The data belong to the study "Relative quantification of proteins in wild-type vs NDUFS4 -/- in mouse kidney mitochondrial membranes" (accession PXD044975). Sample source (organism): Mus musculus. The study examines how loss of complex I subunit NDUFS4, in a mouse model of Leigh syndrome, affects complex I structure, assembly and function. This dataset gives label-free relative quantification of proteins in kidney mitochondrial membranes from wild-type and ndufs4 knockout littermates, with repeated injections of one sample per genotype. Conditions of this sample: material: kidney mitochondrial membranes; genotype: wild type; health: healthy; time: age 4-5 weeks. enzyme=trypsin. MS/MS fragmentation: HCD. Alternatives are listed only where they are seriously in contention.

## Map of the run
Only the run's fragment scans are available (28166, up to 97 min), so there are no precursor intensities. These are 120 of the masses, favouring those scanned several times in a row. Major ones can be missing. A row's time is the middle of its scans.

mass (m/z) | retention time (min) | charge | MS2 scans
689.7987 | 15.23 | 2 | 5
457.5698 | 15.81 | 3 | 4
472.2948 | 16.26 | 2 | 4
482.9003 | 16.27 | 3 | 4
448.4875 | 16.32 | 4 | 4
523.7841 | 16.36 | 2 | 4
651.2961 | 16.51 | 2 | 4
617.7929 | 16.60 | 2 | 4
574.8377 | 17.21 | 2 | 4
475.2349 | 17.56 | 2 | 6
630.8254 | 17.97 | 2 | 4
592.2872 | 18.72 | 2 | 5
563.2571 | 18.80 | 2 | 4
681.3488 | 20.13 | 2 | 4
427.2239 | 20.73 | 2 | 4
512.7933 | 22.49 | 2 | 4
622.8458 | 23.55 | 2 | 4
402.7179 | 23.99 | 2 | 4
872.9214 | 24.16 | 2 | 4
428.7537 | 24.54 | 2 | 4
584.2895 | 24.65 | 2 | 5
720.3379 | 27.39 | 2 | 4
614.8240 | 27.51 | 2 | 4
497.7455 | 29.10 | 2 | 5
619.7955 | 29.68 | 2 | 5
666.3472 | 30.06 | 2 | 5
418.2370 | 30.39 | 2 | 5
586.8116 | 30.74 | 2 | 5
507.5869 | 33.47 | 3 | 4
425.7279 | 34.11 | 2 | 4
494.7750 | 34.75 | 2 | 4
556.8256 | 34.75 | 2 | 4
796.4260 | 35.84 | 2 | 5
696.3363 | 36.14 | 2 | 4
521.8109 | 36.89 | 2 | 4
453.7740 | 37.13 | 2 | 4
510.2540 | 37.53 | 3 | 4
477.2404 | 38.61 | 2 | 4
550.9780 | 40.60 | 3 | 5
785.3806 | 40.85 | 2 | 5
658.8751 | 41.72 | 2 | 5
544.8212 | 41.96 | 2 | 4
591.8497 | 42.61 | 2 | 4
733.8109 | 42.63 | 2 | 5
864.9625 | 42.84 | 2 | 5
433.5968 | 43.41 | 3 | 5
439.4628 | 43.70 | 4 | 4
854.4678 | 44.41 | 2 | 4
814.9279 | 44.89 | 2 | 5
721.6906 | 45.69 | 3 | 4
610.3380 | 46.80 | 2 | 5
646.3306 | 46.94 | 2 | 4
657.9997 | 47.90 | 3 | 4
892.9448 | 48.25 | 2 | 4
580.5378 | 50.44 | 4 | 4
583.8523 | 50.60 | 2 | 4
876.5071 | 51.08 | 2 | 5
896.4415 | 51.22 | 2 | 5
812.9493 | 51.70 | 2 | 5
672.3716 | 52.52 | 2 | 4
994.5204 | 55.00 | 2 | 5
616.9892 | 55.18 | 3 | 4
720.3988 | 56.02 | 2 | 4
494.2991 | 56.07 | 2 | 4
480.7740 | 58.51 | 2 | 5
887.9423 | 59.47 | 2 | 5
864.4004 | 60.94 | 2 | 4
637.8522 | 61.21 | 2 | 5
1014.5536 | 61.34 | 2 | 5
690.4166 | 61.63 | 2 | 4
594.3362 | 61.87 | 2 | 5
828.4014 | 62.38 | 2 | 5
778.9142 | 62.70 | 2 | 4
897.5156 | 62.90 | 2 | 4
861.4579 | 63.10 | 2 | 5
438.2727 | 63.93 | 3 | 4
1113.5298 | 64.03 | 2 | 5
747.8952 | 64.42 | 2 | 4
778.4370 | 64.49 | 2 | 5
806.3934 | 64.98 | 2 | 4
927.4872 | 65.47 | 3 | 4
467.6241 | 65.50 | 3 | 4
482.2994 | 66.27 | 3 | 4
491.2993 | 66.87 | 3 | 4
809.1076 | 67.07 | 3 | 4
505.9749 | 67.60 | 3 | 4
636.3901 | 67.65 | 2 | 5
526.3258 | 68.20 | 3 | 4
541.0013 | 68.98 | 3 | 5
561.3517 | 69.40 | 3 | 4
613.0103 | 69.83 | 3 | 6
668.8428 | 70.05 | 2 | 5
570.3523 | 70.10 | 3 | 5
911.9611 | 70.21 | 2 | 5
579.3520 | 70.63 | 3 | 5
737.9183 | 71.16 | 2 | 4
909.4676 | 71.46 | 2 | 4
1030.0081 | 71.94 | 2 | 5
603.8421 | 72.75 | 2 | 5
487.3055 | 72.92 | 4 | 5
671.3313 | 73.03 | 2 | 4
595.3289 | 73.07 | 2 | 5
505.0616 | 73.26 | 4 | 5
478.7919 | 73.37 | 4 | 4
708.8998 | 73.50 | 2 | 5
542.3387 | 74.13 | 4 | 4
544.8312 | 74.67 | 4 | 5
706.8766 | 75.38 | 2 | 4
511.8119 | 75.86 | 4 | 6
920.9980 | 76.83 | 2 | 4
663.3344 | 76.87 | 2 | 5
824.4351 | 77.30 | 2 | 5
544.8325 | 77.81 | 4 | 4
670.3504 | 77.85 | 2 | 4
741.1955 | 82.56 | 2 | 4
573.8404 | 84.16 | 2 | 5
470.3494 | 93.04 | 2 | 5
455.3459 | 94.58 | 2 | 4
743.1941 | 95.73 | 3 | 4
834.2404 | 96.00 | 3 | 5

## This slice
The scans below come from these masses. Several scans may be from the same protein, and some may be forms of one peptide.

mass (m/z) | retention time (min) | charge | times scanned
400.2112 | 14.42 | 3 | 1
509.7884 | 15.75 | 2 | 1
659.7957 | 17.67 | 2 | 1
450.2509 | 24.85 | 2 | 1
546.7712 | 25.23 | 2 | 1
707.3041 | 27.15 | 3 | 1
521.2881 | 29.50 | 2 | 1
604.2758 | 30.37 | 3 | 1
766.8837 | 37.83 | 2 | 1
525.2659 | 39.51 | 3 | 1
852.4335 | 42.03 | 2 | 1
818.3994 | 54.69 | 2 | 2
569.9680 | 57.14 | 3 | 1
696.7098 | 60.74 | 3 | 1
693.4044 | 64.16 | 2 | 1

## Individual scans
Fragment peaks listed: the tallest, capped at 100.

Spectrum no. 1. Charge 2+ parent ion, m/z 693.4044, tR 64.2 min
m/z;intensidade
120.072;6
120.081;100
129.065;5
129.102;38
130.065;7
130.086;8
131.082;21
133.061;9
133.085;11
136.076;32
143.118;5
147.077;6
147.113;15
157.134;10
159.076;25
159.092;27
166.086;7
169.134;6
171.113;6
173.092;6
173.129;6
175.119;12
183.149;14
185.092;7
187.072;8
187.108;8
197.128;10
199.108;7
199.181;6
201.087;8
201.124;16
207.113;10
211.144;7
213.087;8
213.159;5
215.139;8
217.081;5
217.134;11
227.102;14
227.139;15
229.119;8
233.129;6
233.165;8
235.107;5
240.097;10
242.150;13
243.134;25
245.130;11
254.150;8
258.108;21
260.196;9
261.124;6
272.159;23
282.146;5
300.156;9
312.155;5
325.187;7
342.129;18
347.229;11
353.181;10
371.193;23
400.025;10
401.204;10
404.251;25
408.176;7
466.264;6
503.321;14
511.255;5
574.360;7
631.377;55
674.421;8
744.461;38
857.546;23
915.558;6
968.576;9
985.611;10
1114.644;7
Possible identities:
#1 SALEQLLGAVGSLK: 0.99
Protein: Transmembrane protein 176B (Tmem176b, Q9R1Q6)
Annotation:
129.102: y1-H2O
130.086: y1-NH3
131.082: a2
147.113: y1
159.076: b2
242.150: internal LGA
254.150: b3-H2O
260.196: y2
272.159: b3
347.229: y3
353.181: internal LEQ-H2O
371.193: internal LEQ
401.204: b4
404.251: y4
503.321: y5
511.255: b5-H2O
574.360: y6
631.377: y7
744.461: y8
857.546: y9
968.576: y10-NH3
985.611: y10
1114.644: y11

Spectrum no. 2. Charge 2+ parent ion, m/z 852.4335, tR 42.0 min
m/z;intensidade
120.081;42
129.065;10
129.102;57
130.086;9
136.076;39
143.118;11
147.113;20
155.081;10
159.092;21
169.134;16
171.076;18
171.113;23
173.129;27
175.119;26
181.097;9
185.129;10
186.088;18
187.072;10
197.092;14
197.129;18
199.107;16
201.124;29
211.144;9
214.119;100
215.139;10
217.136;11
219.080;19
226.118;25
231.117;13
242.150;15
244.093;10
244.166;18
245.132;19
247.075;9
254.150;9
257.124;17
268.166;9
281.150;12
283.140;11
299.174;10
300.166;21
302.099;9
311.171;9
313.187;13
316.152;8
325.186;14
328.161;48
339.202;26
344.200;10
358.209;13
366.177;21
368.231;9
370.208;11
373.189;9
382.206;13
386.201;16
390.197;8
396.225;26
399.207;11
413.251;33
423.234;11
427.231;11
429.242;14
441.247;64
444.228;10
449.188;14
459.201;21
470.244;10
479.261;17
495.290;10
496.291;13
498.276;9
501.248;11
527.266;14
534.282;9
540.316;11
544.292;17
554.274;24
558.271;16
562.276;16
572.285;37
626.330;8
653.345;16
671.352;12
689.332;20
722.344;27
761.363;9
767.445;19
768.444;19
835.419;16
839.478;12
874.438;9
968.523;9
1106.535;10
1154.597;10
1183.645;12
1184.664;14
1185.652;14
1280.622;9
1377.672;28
Possible identities:
#1 VNIPTSGAEIGGAFGGEK: 0.85
Protein: Alpha-aminoadipic semialdehyde dehydrogenase (Aldh7a1, Q9DBF1)
Annotation:
120.081: Imm-F
129.102: y1-H2O
130.086: y1-NH3
147.113: y1
197.092: b2-NH3
214.119: b2
316.152: y3-NH3
390.197: y4
689.332: y15^2+
722.344: y8
835.419: y9
1280.622: y14
1377.672: y15

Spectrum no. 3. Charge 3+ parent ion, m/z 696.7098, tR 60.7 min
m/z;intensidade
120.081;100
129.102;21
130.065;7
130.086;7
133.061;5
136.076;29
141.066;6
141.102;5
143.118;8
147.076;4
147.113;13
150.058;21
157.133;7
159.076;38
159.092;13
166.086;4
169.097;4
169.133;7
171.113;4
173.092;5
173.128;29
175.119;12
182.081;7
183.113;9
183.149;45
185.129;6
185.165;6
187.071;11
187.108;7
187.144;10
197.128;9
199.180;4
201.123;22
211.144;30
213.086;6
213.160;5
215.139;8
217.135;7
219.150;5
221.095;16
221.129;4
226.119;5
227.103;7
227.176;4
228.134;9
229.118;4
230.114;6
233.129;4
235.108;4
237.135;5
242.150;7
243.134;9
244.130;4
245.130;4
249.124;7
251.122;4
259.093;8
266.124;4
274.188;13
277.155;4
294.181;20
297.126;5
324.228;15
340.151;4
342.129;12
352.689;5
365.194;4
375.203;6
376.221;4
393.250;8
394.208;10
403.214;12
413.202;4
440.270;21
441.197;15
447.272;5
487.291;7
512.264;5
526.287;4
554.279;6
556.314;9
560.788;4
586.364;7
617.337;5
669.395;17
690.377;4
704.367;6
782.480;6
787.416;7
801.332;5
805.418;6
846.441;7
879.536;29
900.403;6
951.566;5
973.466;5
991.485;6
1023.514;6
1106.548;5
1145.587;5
Possible identities:
#1 DAPIVHQETFAPILYVFK: 0.99
Protein: Alpha-aminoadipic semialdehyde dehydrogenase (Aldh7a1, Q9DBF1)
Annotation:
120.081: Imm-F
129.102: y1-H2O
130.086: y1-NH3
136.076: Imm-Y
147.113: y1
159.076: a2
187.071: b2
197.128: y3^2+
277.155: y2-NH3
294.181: y2
324.228: internal PIL
365.194: internal VHQ
376.221: y3-NH3
393.250: y3
440.270: y7^2+
447.272: internal PIVH
487.291: internal PILY
556.314: y4
586.364: internal PILYV
669.395: y5
782.480: y6
879.536: y7
973.466: b9-H2O
991.485: b9

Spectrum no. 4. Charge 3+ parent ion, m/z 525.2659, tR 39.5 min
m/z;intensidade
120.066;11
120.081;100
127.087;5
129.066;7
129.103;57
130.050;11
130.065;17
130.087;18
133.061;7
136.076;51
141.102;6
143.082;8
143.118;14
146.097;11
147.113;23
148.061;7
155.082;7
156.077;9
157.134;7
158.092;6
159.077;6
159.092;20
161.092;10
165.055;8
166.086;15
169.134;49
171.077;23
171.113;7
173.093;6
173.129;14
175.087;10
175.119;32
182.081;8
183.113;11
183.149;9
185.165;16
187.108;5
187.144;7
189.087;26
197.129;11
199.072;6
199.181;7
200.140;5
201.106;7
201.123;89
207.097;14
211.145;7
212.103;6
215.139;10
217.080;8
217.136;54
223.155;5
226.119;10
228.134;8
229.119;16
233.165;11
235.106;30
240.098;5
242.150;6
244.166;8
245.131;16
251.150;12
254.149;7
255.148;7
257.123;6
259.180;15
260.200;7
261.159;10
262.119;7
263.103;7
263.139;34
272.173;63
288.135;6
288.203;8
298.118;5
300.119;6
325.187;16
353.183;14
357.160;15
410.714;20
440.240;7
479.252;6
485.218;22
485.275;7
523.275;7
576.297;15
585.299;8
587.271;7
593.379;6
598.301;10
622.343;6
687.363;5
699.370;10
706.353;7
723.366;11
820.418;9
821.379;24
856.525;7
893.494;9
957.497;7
Possible identities:
#1 TSEWIGTLVM(ox)QHR: 0.90
Protein: NADPH-dependent 3-keto-steroid reductase Hsd3b4 (Hsd3b4, Q61767)
Annotation:
158.092: y1-NH3
159.092: Imm-W
161.092: a2
171.077: b2-H2O
175.119: y1
189.087: b2
300.119: b3-H2O
440.240: y3
479.252: y8^2+
523.275: y4-CH4SO
587.271: y4
622.343: y5-CH4SO
893.494: y8-CH4SO
957.497: y8

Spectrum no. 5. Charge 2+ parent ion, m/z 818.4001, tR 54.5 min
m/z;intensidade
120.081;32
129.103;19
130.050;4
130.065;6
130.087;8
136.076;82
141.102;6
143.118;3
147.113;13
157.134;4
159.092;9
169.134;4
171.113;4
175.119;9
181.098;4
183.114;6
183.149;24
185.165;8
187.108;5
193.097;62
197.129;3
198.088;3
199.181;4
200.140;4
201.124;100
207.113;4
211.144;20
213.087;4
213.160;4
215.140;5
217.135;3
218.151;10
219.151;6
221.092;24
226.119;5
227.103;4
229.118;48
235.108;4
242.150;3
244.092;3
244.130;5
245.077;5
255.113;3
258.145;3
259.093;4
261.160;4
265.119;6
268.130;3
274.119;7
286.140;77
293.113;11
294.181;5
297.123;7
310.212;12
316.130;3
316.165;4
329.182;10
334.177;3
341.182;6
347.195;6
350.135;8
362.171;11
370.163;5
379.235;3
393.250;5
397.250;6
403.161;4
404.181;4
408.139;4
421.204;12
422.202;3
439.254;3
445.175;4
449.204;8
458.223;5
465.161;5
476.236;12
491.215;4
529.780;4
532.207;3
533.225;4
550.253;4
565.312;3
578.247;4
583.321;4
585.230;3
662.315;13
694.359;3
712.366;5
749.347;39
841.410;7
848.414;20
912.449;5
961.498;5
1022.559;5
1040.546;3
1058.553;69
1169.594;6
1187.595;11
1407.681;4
Possible identities:
#1 DLGYEPLVSWEEAK: 0.99
Protein: NADPH-dependent 3-keto-steroid reductase Hsd3b4 (Hsd3b4, Q61767) (or a close relative)
Annotation:
129.103: y1-H2O
130.087: y1-NH3
136.076: Imm-Y
143.118: internal LG-CO
147.113: y1
159.092: Imm-W
171.113: internal LG
183.149: internal PL-CO
185.165: internal LV-CO
187.108: internal VS
193.097: internal GY-CO
200.140: y2-H2O
201.124: a2
211.144: internal PL
213.160: internal LV
218.151: y2
221.092: internal GY
227.103: internal EP
229.118: b2
258.145: a3
259.093: internal EE
265.119: internal YE-CO
268.130: b3-H2O
274.119: internal SW
286.140: b3
293.113: internal YE
310.212: internal PLV
316.130: internal WE
329.182: y3-H2O
334.177: internal LGY
347.195: y3
350.135: internal GYE
403.161: internal SWE
439.254: internal EPLV
445.175: internal WEE
449.204: b4
458.223: y4-H2O
476.236: y4
529.780: y9^2+
532.207: internal SWEE
550.253: a5
578.247: b5
583.321: internal PLVSW
662.315: y5
712.366: internal PLVSWE
749.347: y6
848.414: y7
961.498: y8
1040.546: y9-H2O
1058.553: y9
1169.594: y10-H2O
1187.595: y10
1407.681: y12

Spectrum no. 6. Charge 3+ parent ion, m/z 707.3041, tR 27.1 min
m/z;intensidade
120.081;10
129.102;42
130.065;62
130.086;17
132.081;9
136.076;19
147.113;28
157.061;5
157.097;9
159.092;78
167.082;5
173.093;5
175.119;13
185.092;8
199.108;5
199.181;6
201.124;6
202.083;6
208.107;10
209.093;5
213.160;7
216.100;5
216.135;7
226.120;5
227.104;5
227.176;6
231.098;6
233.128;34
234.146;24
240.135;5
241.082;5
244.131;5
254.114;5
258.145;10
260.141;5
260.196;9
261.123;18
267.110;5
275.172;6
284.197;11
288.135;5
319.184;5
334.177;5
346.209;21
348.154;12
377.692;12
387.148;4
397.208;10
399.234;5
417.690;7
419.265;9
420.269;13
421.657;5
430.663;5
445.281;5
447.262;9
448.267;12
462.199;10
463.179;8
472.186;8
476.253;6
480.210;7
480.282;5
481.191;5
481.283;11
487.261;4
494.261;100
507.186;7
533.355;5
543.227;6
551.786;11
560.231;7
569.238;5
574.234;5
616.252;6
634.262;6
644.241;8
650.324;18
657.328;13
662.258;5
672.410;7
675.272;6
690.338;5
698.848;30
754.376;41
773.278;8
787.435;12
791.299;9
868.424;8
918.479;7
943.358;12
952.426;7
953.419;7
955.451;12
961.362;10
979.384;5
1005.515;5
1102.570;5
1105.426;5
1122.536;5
Possible identities:
#1 EEEHHESTWSNPYPYSK: 0.99
Protein: NADPH-dependent 3-keto-steroid reductase Hsd3b4 (Hsd3b4, Q61767)
Annotation:
129.102: y1-H2O
130.086: y1-NH3
136.076: Imm-Y
147.113: y1
159.092: Imm-W
199.108: y3^2+
202.083: internal SN
216.135: y2-H2O
231.098: a2
233.128: internal PY-CO
234.146: y2
241.082: b2-H2O
260.141: internal TW-CO
261.123: internal PY
267.110: internal EH
288.135: internal TW
348.154: internal PYS
377.692: y6^2+
387.148: b6-H2O^2+
397.208: y3
430.663: b7-H2O^2+
462.199: internal STWS
476.253: y4-H2O
481.191: b8-H2O^2+
494.261: y4
507.186: b4-H2O
574.234: b9-H2O^2+
634.262: a5
644.241: b5-H2O
657.328: y5
662.258: b5
754.376: y6
773.278: b6-H2O
791.299: b6
868.424: y7
955.451: y8
961.362: b8-H2O
979.384: b8

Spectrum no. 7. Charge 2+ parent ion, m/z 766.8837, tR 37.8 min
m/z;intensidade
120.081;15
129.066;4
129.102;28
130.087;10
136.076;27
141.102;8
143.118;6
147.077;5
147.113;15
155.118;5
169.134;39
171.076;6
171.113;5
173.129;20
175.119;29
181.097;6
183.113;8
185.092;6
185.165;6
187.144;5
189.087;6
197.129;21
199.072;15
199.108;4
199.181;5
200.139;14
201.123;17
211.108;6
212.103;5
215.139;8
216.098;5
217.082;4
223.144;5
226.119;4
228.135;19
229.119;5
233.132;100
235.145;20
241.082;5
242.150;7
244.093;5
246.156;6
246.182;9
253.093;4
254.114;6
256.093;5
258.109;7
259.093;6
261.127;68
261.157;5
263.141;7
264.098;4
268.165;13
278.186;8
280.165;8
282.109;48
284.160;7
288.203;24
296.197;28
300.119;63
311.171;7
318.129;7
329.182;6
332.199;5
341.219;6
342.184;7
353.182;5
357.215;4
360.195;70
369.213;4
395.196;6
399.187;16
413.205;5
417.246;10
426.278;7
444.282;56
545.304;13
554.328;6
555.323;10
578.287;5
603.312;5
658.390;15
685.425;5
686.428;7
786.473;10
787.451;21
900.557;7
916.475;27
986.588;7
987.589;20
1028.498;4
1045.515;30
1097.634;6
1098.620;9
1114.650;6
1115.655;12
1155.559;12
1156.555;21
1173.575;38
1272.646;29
Possible identities:
#1 M(ox)LVQEEELQEIR: 0.99
Protein: NADPH-dependent 3-keto-steroid reductase Hsd3b4 (Hsd3b4, Q61767) (or a close relative)
Annotation:
175.119: y1
197.129: b2-CH4SO
233.132: a2
261.127: b2
288.203: y2
296.197: b3-CH4SO
332.199: a3
341.219: internal LVQ
342.184: b3-H2O
360.195: b3
417.246: y3
545.304: y4
578.287: y9-H2O^2+
658.390: y5
916.475: y7
1028.498: y8-NH3
1045.515: y8
1155.559: y9-H2O
1156.555: y9-NH3
1173.575: y9
1272.646: y10

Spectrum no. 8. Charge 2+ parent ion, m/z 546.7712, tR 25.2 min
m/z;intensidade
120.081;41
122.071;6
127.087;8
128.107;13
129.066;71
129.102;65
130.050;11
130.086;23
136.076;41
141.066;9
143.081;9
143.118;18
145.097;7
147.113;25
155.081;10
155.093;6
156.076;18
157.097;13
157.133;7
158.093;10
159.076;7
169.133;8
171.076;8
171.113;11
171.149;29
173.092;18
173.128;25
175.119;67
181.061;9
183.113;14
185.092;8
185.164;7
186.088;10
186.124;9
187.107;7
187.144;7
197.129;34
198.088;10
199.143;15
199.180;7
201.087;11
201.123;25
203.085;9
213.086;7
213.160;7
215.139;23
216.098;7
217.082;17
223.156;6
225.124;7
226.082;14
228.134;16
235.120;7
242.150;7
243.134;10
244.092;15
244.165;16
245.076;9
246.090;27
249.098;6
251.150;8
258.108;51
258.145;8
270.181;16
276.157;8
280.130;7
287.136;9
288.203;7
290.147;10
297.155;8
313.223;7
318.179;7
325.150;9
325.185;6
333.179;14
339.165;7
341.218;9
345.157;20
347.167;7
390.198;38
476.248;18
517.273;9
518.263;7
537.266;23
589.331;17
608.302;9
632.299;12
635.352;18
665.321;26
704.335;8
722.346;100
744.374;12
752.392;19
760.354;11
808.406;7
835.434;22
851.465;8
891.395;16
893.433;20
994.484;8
Relative to scan 2, this peptide measures about 611.32 Da lighter. Recurring here: scan 2's y1, y4, y8 and y9.
Possible identities:
#1 GAEIGGAFGGEK: 0.99
Protein: Alpha-aminoadipic semialdehyde dehydrogenase (Aldh7a1, Q9DBF1)
Annotation:
120.081: Imm-F
129.066: b2
129.102: y1-H2O
130.086: y1-NH3
147.113: y1
186.088: internal GGA
226.082: internal GGE-H2O
228.134: internal IGG
244.092: internal GGE
258.108: b3
258.145: y2-H2O
276.157: y2
333.179: y3
390.198: y4
518.263: y11^2+
537.266: y5
608.302: y6
665.321: y7
704.335: y8-H2O
722.346: y8
760.354: b9
835.434: y9

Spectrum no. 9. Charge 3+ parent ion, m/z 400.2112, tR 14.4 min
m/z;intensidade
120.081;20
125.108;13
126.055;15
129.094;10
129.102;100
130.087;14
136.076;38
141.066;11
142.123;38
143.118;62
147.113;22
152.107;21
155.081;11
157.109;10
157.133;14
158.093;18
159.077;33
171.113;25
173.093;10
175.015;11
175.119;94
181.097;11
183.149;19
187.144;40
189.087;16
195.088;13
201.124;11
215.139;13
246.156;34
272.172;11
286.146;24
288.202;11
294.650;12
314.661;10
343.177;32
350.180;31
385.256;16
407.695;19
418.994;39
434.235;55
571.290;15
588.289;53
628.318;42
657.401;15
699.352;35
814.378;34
Possible identities:
#1 LTGLDAGHSATR: 0.99
Protein: Sulfate anion transporter 1 (Slc26a1, P58735)
Annotation:
157.109: y1-H2O
158.093: y1-NH3
175.119: y1
187.144: a2
215.139: b2
286.146: y5^2+
314.661: y6^2+
350.180: y7^2+
407.695: y8^2+
434.235: y4
571.290: y5
628.318: b7
699.352: y7
814.378: y8

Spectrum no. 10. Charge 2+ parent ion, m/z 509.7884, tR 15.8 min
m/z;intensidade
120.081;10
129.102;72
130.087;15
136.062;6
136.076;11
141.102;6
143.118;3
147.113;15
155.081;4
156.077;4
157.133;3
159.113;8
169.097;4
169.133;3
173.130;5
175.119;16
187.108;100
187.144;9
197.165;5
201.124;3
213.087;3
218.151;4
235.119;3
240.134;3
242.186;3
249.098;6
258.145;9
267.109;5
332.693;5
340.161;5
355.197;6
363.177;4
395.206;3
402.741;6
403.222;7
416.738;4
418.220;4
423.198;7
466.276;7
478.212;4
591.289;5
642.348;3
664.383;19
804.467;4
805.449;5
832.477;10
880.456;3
Possible identities:
#1 KLLDGHPAPA: 0.60
Protein: Transmembrane protein 176B (Tmem176b, Q9R1Q6), if the peptide is right
Annotation:
169.097: y2-H2O
187.108: y2
240.134: y3-H2O
242.186: b2
258.145: y3
332.693: b6^2+
355.197: y4
363.177: internal GHPA
416.738: b8^2+
423.198: internal LDGH
664.383: b6
832.477: b8

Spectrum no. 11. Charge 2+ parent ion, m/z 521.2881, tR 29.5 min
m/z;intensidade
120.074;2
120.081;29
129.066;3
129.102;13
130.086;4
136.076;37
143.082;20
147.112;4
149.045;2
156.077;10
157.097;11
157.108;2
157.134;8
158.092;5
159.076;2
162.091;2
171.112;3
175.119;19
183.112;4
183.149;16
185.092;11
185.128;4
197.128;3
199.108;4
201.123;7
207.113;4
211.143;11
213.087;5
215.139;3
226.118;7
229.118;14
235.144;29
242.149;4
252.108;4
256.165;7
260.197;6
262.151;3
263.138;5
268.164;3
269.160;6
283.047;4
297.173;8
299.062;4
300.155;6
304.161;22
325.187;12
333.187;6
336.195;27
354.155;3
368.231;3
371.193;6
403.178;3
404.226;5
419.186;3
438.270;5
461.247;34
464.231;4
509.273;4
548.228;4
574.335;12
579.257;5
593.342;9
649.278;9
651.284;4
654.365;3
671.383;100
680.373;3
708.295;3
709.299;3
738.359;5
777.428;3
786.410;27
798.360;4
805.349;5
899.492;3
Possible identities:
#1 AAIDPLGAASR: 0.99
Protein: NADPH-dependent 3-keto-steroid reductase Hsd3b4 (Hsd3b4, Q61767) (or a close relative)
Annotation:
143.082: b2
157.108: y1-H2O
158.092: y1-NH3
175.119: y1
242.149: internal LGA
256.165: b3
262.151: y2
268.164: internal PLG
300.155: internal AID
333.187: y3
336.195: y7^2+
371.193: b4
404.226: y4
461.247: y5
574.335: y6
671.383: y7
786.410: y8
899.492: y9

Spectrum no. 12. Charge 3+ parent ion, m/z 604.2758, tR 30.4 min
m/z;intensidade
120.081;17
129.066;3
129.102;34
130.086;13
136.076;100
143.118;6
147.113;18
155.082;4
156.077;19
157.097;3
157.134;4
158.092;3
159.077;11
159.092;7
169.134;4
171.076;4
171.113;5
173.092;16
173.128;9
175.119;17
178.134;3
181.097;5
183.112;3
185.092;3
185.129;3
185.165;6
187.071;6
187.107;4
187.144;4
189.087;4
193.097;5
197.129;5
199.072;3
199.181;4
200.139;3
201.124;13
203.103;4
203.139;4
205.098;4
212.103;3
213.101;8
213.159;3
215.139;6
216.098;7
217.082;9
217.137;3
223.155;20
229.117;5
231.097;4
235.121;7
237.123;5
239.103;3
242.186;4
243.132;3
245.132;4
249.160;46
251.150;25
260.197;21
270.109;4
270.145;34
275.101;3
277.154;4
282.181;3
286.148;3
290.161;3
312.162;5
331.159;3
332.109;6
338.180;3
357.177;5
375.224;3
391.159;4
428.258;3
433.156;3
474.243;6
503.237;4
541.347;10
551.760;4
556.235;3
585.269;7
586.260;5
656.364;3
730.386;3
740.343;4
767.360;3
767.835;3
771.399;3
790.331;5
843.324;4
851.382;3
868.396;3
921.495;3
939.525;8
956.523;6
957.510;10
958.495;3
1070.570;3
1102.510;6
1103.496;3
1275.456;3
Possible identities:
#1 YITDDTPHQSYDDLK: 0.98
Protein: NADPH-dependent 3-keto-steroid reductase Hsd3b4 (Hsd3b4, Q61767)
Annotation:
129.102: y1-H2O
130.086: y1-NH3
136.076: Imm-Y
147.113: y1
242.186: y2-H2O
249.160: a2
260.197: y2
277.154: b2
332.109: internal TDD
375.224: y3
433.156: internal TDDT
503.237: y8^2+
551.760: y9^2+
740.343: y6
767.835: y13^2+
851.382: y7-NH3
868.396: y7
1102.510: y9

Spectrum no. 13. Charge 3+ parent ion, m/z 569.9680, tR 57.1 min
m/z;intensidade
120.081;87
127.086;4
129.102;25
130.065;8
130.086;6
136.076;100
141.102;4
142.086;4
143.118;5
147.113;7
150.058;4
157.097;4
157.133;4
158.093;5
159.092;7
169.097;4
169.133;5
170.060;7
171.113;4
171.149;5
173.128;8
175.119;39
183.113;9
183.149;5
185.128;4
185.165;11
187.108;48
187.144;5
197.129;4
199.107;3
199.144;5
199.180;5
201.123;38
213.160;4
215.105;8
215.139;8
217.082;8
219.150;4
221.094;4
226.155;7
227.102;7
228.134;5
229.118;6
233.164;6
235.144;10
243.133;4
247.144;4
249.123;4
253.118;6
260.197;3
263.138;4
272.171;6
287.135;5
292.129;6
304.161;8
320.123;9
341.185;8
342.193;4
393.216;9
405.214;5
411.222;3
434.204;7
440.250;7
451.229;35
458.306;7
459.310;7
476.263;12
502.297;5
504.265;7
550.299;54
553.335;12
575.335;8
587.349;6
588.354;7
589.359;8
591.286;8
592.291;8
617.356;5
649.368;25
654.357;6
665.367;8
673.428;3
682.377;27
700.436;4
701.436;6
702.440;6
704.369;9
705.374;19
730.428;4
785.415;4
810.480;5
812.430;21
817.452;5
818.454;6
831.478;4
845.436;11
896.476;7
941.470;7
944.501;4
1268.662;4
Possible identities:
#1 DVPKDVLEYVVFER: 0.99
Protein: Large ribosomal subunit protein mL45 (Mrpl45, Q9D0Q7)
Annotation:
120.081: Imm-F
136.076: Imm-Y
158.093: y1-NH3
169.133: internal VP-CO
171.149: internal VV-CO
175.119: y1
185.165: internal VL-CO
187.108: a2
197.129: internal VP
199.144: internal VV
213.160: internal VL
215.105: b2
215.139: internal LE-CO
219.150: internal VF-CO
226.155: internal PK
235.144: internal YV-CO
243.133: internal LE
247.144: internal VF
263.138: internal YV
287.135: y2-NH3
304.161: y2
434.204: y3-NH3
440.250: b4
451.229: y3
550.299: y4
553.335: internal PKDVL
649.368: y5
682.377: internal PKDVLE
812.430: y6
896.476: b8
941.470: y7
1268.662: y10

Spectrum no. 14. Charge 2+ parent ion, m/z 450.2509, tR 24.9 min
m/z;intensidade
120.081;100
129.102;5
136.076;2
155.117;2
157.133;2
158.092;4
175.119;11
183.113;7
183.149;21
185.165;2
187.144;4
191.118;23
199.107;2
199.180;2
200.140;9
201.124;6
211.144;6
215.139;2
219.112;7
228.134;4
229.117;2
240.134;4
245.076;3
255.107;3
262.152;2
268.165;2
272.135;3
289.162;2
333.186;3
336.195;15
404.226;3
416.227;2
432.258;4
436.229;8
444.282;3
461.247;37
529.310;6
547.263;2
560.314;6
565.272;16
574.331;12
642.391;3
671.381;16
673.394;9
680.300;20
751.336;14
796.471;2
Against scan 11, this peptide measures about 142.07 Da lighter. The peaks in common include scan 11's y1, y2, y3, y4, y5, y6, y7 and y7^2+. Moved by the same mass: that scan's b4 to 229.117 (b2 here).
Possible identities:
#1 IDPLGAASR: 0.99
Protein: NADPH-dependent 3-keto-steroid reductase Hsd3b4 (Hsd3b4, Q61767) (or a close relative)
Annotation:
158.092: y1-NH3
175.119: y1
201.124: a2
229.117: b2
262.152: y2
268.165: internal PLG
333.186: y3
336.195: y7^2+
404.226: y4
461.247: y5
574.331: y6
671.381: y7

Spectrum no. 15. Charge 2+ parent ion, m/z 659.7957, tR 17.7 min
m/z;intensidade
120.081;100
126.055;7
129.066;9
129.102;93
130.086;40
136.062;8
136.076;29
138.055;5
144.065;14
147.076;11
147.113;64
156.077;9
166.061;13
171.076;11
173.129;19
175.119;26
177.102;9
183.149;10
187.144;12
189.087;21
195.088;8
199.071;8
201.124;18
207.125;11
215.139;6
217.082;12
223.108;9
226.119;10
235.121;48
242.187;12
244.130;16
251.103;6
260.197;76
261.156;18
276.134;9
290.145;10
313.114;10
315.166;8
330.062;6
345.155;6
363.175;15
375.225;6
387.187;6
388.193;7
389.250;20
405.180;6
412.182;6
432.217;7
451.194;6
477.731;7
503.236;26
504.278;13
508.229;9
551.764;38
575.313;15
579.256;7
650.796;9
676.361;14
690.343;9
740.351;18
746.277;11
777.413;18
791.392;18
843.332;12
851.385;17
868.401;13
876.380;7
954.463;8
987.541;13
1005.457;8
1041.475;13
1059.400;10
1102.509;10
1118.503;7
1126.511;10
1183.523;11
Against scan 12, this peptide measures about 492.23 Da lighter. Shared peaks include that scan's y1, y2, y3, y6, y7, y8^2+, y9 and y9^2+.
Possible identities:
#1 DTPHQSYDDLK: 0.90
Protein: NADPH-dependent 3-keto-steroid reductase Hsd3b4 (Hsd3b4, Q61767)
Annotation:
129.102: y1-H2O
130.086: y1-NH3
136.076: Imm-Y
147.113: y1
189.087: a2
199.071: b2-H2O
217.082: b2
242.187: y2-H2O
260.197: y2
363.175: internal PHQ
375.225: y3
451.194: b4
503.236: y8^2+
551.764: y9^2+
579.256: b5
650.796: prec-H2O^2+
740.351: y6
851.385: y7-NH3
868.401: y7
1005.457: y8
1059.400: b9
1102.509: y9

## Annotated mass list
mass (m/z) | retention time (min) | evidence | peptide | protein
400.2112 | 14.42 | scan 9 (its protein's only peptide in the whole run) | LTGLDAGHSATR | Slc26a1 (rests on one peptide)
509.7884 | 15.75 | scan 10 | KLLDGHPAPA (uncertain) | Tmem176b, if the peptide is right
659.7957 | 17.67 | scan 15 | DTPHQSYDDLK | Hsd3b4
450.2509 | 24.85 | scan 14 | IDPLGAASR | Hsd3b4 (or a close relative)
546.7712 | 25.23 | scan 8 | GAEIGGAFGGEK | Aldh7a1
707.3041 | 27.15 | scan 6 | EEEHHESTWSNPYPYSK | Hsd3b4
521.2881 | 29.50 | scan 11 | AAIDPLGAASR | Hsd3b4 (or a close relative)
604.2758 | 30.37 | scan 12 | YITDDTPHQSYDDLK | Hsd3b4
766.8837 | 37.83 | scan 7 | M(ox)LVQEEELQEIR | Hsd3b4 (or a close relative)
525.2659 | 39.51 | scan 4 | TSEWIGTLVM(ox)QHR | Hsd3b4
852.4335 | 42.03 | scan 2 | VNIPTSGAEIGGAFGGEK | Aldh7a1
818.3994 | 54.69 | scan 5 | DLGYEPLVSWEEAK | Hsd3b4 (or a close relative)
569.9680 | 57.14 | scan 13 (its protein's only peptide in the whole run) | DVPKDVLEYVVFER | Mrpl45 (rests on one peptide)
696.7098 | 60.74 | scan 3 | DAPIVHQETFAPILYVFK | Aldh7a1
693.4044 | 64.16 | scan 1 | SALEQLLGAVGSLK | Tmem176b

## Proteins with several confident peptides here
- Scans 2, 3 and 8: 3 peptides of Alpha-aminoadipic semialdehyde dehydrogenase (Aldh7a1, Q9DBF1). These scans cover residues 420-437 and 483-500 of its 539 residues.
- Scans 4, 5, 6, 7, 11, 12, 14 and 15: 8 peptides of NADPH-dependent 3-keto-steroid reductase Hsd3b4 (Hsd3b4, Q61767). These scans cover residues 22-33, 84-94, 143-159, 255-269, 337-350 and 353-365 of its 373 residues. 4 of the peptides could also come from a close relative.